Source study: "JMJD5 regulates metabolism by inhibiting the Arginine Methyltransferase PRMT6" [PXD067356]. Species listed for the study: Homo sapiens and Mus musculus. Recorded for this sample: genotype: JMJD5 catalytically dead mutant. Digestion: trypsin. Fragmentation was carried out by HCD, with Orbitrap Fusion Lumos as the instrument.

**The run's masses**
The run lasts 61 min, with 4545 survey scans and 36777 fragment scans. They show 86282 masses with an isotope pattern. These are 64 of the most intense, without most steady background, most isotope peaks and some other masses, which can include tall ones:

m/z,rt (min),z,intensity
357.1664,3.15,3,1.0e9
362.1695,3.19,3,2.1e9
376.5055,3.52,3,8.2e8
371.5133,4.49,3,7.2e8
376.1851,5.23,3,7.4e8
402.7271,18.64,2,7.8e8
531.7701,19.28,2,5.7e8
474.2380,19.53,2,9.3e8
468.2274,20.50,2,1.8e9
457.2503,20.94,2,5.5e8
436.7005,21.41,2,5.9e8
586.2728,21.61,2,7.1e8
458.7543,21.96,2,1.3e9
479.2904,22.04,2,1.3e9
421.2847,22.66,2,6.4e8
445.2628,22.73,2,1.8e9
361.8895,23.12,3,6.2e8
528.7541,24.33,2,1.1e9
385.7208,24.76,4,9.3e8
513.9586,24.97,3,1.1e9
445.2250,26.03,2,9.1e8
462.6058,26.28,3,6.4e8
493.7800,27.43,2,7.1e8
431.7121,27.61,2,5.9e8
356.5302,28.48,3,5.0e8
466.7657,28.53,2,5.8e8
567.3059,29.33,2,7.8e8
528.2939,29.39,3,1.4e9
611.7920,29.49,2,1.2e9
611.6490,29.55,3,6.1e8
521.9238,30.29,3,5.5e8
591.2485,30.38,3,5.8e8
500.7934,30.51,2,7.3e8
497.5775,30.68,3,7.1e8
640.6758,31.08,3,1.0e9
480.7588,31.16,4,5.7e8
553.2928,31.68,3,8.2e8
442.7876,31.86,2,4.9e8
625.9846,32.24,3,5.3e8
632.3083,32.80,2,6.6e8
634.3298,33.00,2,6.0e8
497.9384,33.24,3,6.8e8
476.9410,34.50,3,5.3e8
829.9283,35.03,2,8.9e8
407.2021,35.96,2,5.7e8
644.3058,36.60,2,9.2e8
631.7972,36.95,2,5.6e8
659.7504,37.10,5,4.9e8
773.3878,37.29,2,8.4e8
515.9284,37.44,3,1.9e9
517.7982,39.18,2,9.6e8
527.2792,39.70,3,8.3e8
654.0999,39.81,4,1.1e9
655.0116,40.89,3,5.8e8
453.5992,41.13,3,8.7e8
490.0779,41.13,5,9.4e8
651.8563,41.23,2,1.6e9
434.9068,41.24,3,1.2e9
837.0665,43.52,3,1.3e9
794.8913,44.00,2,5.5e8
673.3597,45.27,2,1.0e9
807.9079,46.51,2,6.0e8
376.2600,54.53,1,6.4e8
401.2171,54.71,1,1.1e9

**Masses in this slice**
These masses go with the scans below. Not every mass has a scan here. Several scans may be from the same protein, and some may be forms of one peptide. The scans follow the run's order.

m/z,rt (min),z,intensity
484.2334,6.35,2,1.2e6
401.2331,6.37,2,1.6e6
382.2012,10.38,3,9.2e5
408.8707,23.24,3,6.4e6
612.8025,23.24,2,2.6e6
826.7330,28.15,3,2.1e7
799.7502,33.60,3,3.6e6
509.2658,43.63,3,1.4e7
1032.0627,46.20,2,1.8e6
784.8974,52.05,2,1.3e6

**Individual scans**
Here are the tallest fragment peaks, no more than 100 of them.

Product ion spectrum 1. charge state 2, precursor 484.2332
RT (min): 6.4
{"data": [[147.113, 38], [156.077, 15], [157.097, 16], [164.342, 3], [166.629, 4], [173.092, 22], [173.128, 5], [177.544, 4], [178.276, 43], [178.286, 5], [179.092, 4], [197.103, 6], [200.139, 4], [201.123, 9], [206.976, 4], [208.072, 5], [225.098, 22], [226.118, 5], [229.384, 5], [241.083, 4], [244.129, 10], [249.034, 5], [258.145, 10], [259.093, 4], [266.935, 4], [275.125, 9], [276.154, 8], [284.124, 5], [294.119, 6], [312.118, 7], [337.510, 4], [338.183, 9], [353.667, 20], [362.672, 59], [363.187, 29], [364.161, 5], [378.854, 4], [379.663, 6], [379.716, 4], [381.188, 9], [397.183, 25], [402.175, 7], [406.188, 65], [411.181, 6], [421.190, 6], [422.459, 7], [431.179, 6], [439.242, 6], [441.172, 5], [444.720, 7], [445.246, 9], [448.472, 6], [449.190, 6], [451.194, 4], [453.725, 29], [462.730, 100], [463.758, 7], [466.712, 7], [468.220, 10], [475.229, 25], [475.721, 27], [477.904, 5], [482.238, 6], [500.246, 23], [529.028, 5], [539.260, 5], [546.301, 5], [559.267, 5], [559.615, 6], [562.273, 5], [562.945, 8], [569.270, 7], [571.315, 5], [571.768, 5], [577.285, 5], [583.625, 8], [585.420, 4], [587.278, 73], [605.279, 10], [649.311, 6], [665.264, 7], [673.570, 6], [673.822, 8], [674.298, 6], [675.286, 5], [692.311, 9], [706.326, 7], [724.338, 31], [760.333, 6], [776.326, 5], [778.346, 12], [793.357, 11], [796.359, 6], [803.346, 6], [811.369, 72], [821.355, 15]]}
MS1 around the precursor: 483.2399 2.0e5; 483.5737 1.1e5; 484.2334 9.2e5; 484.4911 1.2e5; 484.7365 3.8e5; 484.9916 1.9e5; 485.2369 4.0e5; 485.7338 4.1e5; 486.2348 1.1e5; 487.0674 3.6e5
Ion assignments:
| m/z | ion |
|---|---|
| 147.11 | y1 |
| 157.10 | b2 |
| 197.10 | HS-CO internal |
| 225.10 | HS internal |
| 258.15 | y2-H2O |
| 276.15 | y2 |
| 363.19 | y3 |
| 381.19 | b4 |
| 397.18 | y7-H2O²⁺ |
| 402.18 | b8-H2O²⁺ |
| 406.19 | y7²⁺ |
| 411.18 | b8²⁺ |
| 441.17 | SHSE internal |
| 449.19 | HSSH internal |
| 468.22 | b5 |
| 475.23 | prec-H2O²⁺ |
| 475.72 | prec-NH3²⁺ |
| 482.24 | y4-H2O |
| 500.25 | y4 |
| 569.27 | y5-H2O |
| 577.29 | a6 |
| 587.28 | y5 |
| 605.28 | b6 |
| 692.31 | b7 |
| 793.36 | y7-H2O |
| 803.35 | b8-H2O |
| 811.37 | y7 |
| 821.36 | b8 |
Candidate: VGHSSHSEK
Assignment confidence: more likely than not

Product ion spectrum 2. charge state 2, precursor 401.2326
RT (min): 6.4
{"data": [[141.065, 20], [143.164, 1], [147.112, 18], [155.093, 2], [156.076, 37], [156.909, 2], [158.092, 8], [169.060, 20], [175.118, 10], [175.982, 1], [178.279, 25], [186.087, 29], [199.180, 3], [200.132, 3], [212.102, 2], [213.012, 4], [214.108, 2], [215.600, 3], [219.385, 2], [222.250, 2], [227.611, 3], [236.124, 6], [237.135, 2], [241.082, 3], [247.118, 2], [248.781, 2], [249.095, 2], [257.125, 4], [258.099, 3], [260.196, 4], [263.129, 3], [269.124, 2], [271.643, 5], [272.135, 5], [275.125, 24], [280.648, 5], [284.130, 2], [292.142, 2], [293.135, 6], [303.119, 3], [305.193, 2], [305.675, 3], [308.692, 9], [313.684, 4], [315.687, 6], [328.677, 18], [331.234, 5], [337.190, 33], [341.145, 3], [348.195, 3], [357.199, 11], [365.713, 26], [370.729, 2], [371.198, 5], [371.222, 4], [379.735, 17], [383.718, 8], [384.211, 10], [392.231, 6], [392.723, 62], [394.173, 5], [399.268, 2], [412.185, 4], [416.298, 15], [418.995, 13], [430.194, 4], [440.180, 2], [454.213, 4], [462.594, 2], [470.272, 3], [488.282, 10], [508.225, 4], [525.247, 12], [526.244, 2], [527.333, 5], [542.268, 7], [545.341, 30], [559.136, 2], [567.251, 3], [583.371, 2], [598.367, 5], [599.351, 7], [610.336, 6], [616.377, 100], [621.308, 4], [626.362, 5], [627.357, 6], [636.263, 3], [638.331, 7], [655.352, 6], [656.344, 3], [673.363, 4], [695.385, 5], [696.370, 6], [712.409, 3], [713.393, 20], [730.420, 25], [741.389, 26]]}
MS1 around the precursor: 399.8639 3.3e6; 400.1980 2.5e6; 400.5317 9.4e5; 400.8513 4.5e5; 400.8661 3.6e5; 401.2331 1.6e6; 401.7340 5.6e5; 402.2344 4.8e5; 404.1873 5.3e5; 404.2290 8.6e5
Ion assignments:
| m/z | ion |
|---|---|
| 147.11 | y1 |
| 158.09 | a2 |
| 169.06 | b2-NH3 |
| 186.09 | b2 |
| 257.13 | b3 |
| 260.20 | y2 |
| 308.69 | y5²⁺ |
| 357.20 | y6-NH3²⁺ |
| 365.71 | y6²⁺ |
| 392.23 | prec-H2O²⁺ |
| 392.72 | prec-NH3²⁺ |
| 399.27 | y3-NH3 |
| 416.30 | y3 |
| 470.27 | AERL internal |
| 527.33 | y4-H2O |
| 542.27 | b5 |
| 545.34 | y4 |
| 598.37 | y5-H2O |
| 599.35 | y5-NH3 |
| 616.38 | y5 |
| 627.36 | a6 |
| 638.33 | b6-NH3 |
| 655.35 | b6 |
| 712.41 | y6-H2O |
| 713.39 | y6-NH3 |
| 730.42 | y6 |
Candidate: ANAERLK
Assignment confidence: almost certain

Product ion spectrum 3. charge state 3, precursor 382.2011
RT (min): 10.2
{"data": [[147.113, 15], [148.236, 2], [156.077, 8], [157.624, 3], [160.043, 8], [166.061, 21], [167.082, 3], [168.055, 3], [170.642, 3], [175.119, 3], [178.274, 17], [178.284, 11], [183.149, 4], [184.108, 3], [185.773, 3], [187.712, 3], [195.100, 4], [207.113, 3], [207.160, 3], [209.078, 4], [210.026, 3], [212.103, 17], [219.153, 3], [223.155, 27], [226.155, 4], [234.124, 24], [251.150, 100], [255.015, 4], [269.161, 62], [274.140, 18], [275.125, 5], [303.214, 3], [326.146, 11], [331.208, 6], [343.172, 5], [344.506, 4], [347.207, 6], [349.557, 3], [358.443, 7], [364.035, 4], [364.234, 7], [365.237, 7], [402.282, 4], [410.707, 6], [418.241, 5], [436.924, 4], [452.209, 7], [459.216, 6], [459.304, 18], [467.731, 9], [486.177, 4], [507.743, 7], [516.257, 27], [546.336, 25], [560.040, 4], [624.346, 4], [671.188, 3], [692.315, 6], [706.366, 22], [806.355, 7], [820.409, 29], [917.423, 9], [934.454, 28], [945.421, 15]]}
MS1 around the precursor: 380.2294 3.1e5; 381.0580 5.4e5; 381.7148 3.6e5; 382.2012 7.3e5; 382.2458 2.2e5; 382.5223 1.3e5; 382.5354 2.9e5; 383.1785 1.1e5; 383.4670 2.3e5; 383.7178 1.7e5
Ion assignments:
| m/z | ion |
|---|---|
| 147.11 | y1 |
| 183.15 | a2 |
| 274.14 | y7³⁺ |
| 303.21 | y2 |
| 326.15 | PNN internal |
| 344.51 | y9³⁺ |
| 402.28 | y3 |
| 410.71 | y7²⁺ |
| 459.22 | y8-NH3²⁺ |
| 459.30 | y4 |
| 467.73 | y8²⁺ |
| 486.18 | PNNC[Carbamidomethyl] internal |
| 507.74 | y9-NH3²⁺ |
| 516.26 | y9²⁺ |
| 546.34 | y5 |
| 706.37 | y6 |
| 820.41 | y7 |
| 917.42 | y8-NH3 |
| 934.45 | y8 |
Candidate: IPNNC[Carbamidomethyl]SGVRK
Assignment confidence: almost certain

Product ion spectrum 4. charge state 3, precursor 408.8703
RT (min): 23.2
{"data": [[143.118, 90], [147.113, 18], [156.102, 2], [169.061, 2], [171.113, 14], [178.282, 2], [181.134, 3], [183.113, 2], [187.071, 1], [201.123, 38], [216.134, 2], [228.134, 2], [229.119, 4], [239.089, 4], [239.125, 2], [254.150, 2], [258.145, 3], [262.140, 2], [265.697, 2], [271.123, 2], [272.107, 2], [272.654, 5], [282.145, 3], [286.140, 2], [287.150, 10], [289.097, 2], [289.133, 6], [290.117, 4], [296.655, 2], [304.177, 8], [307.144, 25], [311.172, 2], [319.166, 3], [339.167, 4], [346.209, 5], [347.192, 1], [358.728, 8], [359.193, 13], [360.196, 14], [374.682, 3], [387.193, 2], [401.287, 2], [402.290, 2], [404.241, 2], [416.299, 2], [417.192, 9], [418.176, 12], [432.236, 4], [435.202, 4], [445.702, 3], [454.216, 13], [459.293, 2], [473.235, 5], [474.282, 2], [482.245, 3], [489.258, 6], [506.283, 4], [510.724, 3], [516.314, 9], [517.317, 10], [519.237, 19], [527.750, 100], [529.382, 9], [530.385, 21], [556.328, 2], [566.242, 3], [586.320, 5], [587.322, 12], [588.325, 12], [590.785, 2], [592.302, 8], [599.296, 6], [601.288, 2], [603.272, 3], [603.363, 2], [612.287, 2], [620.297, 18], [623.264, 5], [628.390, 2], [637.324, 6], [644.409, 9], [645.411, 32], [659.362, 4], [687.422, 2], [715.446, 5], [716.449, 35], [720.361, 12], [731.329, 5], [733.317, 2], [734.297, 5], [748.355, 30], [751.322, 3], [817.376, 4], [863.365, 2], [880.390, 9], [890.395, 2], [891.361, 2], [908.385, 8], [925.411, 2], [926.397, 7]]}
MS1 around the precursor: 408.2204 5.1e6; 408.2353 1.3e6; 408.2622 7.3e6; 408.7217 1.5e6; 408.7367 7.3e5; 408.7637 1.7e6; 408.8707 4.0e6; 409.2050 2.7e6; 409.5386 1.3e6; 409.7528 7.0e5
Ion assignments:
| m/z | ion |
|---|---|
| 143.12 | a2 |
| 147.11 | y1 |
| 171.11 | b2 |
| 289.13 | y2-H2O |
| 290.12 | y2-NH3 |
| 307.14 | y2 |
| 387.19 | b7-NH3²⁺ |
| 417.19 | y3-H2O |
| 418.18 | y3-NH3 |
| 432.24 | FRQ internal |
| 435.20 | y3 |
| 445.70 | y7-NH3²⁺ |
| 454.22 | y7²⁺ |
| 474.28 | b4 |
| 489.26 | FRQG internal |
| 519.24 | y8-NH3²⁺ |
| 527.75 | y8²⁺ |
| 566.24 | y4 |
| 623.26 | y5 |
| 659.36 | b6 |
| 734.30 | y6-NH3 |
| 751.32 | y6 |
| 890.40 | y7-NH3 |
Candidate: GLFRQGMQC[Carbamidomethyl]K
Assignment confidence: almost certain

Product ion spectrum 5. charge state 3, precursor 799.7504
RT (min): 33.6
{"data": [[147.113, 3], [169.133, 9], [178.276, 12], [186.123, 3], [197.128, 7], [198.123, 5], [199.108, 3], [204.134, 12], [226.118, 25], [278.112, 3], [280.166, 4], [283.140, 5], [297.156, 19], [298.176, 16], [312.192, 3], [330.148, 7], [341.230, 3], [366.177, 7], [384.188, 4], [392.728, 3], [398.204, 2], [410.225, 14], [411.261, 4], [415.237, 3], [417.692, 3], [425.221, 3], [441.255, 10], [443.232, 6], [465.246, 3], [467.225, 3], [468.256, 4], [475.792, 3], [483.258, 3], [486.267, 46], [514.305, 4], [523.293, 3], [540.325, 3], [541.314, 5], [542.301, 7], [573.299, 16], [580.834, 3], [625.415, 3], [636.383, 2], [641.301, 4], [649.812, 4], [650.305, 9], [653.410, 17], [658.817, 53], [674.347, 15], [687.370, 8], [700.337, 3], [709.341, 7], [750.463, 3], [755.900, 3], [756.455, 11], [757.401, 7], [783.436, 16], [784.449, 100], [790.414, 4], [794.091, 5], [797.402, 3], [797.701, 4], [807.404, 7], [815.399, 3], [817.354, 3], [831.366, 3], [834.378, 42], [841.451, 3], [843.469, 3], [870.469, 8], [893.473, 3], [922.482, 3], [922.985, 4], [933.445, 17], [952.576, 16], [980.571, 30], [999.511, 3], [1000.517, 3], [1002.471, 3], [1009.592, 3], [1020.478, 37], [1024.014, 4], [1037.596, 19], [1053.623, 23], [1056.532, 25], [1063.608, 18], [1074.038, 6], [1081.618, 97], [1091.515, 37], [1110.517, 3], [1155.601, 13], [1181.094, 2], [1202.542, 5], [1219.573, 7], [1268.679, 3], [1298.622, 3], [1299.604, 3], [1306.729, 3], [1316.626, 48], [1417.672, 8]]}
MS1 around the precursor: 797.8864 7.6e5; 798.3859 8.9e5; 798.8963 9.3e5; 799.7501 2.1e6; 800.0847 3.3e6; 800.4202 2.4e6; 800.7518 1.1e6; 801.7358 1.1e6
Ion assignments:
| m/z | ion |
|---|---|
| 147.11 | y1 |
| 169.13 | PV-CO internal |
| 186.12 | y2-H2O |
| 197.13 | PV internal |
| 198.12 | PQ-CO internal |
| 199.11 | TP internal |
| 204.13 | y2 |
| 226.12 | PQ internal |
| 280.17 | PVT-H2O internal |
| 283.14 | PGQ internal |
| 297.16 | PQA internal |
| 298.18 | PVT internal |
| 341.23 | b3 |
| 384.19 | PQAS internal |
| 392.73 | b7²⁺ |
| 398.20 | TPQA internal |
| 417.69 | y8²⁺ |
| 441.26 | b8²⁺ |
| 467.23 | y9²⁺ |
| 483.26 | PQASV internal |
| 486.27 | y5 |
| 523.29 | b5-NH3 |
| 540.33 | b5 |
| 541.31 | b10²⁺ |
| 573.30 | y6 |
| 580.83 | b11-H2O²⁺ |
| 625.42 | a6 |
| 636.38 | b6-NH3 |
| 649.81 | y13-H2O²⁺ |
| 650.31 | y13-NH3²⁺ |
| 653.41 | b6 |
| 658.82 | y13²⁺ |
| 674.35 | y7 |
| 700.34 | y14-H2O²⁺ |
| 709.34 | y14²⁺ |
| 756.46 | a7 |
| 784.45 | b7 |
| 807.40 | y16²⁺ |
| 817.35 | y8-NH3 |
| 834.38 | y8 |
| 933.45 | y9 |
| 952.58 | a9 |
| 980.57 | b9 |
| 1002.47 | y10-H2O |
| 1020.48 | y10 |
| 1053.62 | a10 |
| 1063.61 | b10-H2O |
| 1081.62 | b10 |
| 1091.52 | y11 |
| 1202.54 | y12-NH3 |
| 1219.57 | y12 |
| 1298.62 | y13-H2O |
| 1299.60 | y13-NH3 |
| 1306.73 | b12 |
| 1316.63 | y13 |
| 1417.67 | y14 |
Candidate: AIRQALMPVTPQASVC[Carbamidomethyl]TSPGQGK
Assignment confidence: almost certain

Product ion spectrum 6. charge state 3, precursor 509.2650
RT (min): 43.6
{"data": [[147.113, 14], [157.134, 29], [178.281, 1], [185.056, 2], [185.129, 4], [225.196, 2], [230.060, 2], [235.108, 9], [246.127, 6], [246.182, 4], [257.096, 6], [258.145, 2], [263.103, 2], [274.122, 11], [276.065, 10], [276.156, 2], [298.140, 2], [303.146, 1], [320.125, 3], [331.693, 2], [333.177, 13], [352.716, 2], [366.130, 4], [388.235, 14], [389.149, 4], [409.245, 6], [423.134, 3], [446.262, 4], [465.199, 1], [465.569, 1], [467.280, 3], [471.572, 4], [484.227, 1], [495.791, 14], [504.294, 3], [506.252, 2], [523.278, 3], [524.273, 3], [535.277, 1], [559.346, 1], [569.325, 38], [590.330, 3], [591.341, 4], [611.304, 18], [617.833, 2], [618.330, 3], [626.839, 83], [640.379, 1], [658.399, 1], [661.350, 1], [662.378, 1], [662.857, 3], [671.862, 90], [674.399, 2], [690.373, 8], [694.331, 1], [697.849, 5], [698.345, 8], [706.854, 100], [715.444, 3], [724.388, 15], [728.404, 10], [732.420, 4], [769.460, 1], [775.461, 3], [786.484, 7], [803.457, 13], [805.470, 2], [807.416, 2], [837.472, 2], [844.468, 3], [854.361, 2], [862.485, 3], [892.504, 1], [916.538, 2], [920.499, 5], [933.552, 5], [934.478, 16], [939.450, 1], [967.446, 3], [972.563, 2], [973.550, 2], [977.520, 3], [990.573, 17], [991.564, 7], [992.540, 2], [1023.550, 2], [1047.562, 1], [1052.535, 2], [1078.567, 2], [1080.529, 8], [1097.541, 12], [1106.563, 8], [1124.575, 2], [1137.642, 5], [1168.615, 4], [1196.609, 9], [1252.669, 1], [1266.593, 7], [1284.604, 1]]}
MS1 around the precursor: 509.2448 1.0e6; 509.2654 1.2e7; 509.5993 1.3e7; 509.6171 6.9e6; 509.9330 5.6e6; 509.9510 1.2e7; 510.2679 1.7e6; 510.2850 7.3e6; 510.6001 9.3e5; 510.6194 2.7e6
Ion assignments:
| m/z | ion |
|---|---|
| 147.11 | y1 |
| 235.11 | DF-CO internal |
| 246.13 | a2 |
| 258.15 | y2-H2O |
| 263.10 | DF internal |
| 274.12 | b2 |
| 276.07 | C[Carbamidomethyl]D internal |
| 276.16 | y2 |
| 320.13 | DFG internal |
| 333.18 | y3 |
| 389.15 | b3 |
| 423.13 | C[Carbamidomethyl]DF internal |
| 446.26 | y4 |
| 467.28 | y8²⁺ |
| 471.57 | y12³⁺ |
| 484.23 | b8²⁺ |
| 495.79 | y9²⁺ |
| 559.35 | y5 |
| 569.33 | y10²⁺ |
| 617.83 | y11-H2O²⁺ |
| 618.33 | y11-NH3²⁺ |
| 626.84 | y11²⁺ |
| 697.85 | y12-H2O²⁺ |
| 698.35 | y12-NH3²⁺ |
| 706.85 | y12²⁺ |
| 715.44 | y6 |
| 769.46 | y7-NH3 |
| 786.48 | y7 |
| 933.55 | y8 |
| 939.45 | a8 |
| 967.45 | b8 |
| 972.56 | y9-H2O |
| 973.55 | y9-NH3 |
| 990.57 | y9 |
| 1052.54 | a9 |
| 1080.53 | b9 |
| 1137.64 | y10 |
| 1252.67 | y11 |
Candidate: LC[Carbamidomethyl]DFGFARIIGEK
Assignment confidence: almost certain
Likely interfering peptide: AIYRWLLSDYVK [z=3] - b2 185.13, y2 246.18, y3 409.25, b4 504.29, y4 524.27, y5 611.30, b5 690.37, y6 724.39, b6 803.46, y7 837.47, b7 916.54, y8 1023.55

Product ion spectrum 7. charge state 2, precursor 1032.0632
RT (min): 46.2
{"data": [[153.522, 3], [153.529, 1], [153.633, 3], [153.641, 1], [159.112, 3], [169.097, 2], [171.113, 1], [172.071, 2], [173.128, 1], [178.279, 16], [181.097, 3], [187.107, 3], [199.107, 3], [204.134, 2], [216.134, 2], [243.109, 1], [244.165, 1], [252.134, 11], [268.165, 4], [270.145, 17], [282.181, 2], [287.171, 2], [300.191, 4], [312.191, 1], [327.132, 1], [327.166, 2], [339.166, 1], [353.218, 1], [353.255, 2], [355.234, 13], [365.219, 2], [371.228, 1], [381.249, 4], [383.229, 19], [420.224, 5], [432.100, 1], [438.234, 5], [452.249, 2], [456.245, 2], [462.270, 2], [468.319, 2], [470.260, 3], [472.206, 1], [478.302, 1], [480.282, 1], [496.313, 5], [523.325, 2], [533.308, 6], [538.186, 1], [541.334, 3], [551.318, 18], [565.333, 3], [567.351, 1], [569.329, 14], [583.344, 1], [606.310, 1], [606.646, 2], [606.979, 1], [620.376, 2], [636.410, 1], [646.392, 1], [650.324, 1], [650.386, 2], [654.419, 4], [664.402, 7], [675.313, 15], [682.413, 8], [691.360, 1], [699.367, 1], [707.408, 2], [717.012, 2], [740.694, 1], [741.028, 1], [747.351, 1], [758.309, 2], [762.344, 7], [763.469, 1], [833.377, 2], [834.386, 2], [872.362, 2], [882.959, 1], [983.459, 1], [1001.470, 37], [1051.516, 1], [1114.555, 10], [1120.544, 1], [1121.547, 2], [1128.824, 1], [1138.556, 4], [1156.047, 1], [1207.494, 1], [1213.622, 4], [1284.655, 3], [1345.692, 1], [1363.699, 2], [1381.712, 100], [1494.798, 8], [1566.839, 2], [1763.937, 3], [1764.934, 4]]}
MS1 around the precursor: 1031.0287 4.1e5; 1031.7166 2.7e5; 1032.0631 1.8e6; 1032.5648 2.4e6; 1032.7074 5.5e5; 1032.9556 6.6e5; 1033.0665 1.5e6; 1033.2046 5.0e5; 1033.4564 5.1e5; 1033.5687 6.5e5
Ion assignments:
| m/z | ion |
|---|---|
| 159.11 | a2 |
| 169.10 | b2-H2O |
| 171.11 | AV internal |
| 181.10 | PT-H2O internal |
| 187.11 | b2 |
| 199.11 | PT internal |
| 244.17 | y2 |
| 252.13 | PTA-H2O internal |
| 268.17 | PAV internal |
| 270.15 | PTA internal |
| 282.18 | b3-H2O |
| 300.19 | b3 |
| 312.19 | LPT internal |
| 327.17 | PAAS internal |
| 353.22 | AIPA internal |
| 381.25 | IPAV internal |
| 383.23 | LPTA internal |
| 478.30 | PAVLP internal |
| 480.28 | b5-H2O |
| 541.33 | a6 |
| 551.32 | b6-H2O |
| 569.33 | b6 |
| 654.42 | a7 |
| 664.40 | b7-H2O |
| 675.31 | y6 |
| 682.41 | b7 |
| 691.36 | y14²⁺ |
| 762.34 | y7 |
| 833.38 | y8 |
| 983.46 | y10-H2O |
| 1001.47 | y10 |
| 1114.56 | y11 |
| 1213.62 | y12 |
| 1284.66 | y13 |
| 1363.70 | y14-H2O |
| 1381.71 | y14 |
| 1494.80 | y15 |
| 1763.94 | y18 |
| 1764.93 | y18+i |
Candidate: SVLPTAIPAVLPAASPC[Carbamidomethyl]SSPK
Assignment confidence: almost certain

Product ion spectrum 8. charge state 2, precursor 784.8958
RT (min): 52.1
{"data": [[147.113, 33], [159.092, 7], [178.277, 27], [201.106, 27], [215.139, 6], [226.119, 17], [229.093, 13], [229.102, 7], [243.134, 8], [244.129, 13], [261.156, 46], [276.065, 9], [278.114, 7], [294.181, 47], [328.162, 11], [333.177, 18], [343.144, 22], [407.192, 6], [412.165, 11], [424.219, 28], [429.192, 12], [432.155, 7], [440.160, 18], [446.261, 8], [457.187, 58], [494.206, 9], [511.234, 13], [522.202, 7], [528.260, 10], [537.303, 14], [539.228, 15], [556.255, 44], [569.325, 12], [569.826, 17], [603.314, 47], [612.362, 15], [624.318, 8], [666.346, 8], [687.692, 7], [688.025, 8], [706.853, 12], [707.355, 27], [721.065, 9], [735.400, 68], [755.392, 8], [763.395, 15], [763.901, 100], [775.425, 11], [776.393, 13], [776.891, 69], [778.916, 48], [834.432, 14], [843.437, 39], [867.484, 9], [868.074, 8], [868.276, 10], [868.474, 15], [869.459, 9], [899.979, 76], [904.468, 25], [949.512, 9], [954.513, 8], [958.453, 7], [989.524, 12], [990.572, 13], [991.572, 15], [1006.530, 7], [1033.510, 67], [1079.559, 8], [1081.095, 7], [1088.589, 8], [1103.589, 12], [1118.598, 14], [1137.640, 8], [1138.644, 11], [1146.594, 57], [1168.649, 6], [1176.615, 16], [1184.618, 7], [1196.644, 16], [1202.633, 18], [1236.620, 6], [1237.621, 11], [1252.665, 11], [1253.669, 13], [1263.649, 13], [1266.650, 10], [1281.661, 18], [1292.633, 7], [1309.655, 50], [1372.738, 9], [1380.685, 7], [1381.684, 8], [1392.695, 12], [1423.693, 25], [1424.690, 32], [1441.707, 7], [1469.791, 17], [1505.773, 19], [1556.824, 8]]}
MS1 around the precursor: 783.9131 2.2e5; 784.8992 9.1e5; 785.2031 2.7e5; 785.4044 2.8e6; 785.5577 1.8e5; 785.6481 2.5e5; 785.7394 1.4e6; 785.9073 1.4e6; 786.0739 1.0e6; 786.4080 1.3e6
Ion assignments:
| m/z | ion |
|---|---|
| 147.11 | y1 |
| 333.18 | y3 |
| 432.16 | b3 |
| 446.26 | y4 |
| 569.33 | y10²⁺ |
| 569.83 | y10²⁺+i |
| 706.85 | y12²⁺ |
| 990.57 | y9 |
| 991.57 | y9+i |
| 1137.64 | y10 |
| 1138.64 | y10+i |
| 1236.62 | b10 |
| 1252.67 | y11 |
| 1253.67 | y11+i |
Candidate: [Carbamyl]-LC[Carbamidomethyl]DFGFARIIGEK
Assignment confidence: about even

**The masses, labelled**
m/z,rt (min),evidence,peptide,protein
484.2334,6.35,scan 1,VGHSSHSEK (uncertain),-
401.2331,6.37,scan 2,ANAERLK,SPC25 (or a close relative)
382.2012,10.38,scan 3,IPNNC[Carbamidomethyl]SGVRK,PRKD3
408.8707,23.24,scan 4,GLFRQGMQC[Carbamidomethyl]K,PRKD3
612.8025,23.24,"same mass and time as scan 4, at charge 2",GLFRQGMQC[Carbamidomethyl]K,PRKD3
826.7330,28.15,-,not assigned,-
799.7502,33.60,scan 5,AIRQALMPVTPQASVC[Carbamidomethyl]TSPGQGK,PRKD3
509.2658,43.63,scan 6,LC[Carbamidomethyl]DFGFARIIGEK,PRKD3 (or a close relative)
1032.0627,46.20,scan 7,SVLPTAIPAVLPAASPC[Carbamidomethyl]SSPK,PRKD3
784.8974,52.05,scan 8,[Carbamyl]-LC[Carbamidomethyl]DFGFARIIGEK (only a guess),"PRKD3 (or a close relative), if the peptide is right"

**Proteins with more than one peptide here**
- Scans 3, 4, 5, 6 and 7: 5 peptides of Serine/threonine-protein kinase D3 (PRKD3, O94806). These scans cover residues 13-33, 200-209, 294-303, 526-548 and 718-730 of its 890 residues. 1 of the peptides could also come from a close relative. Scan 8 may belong here too.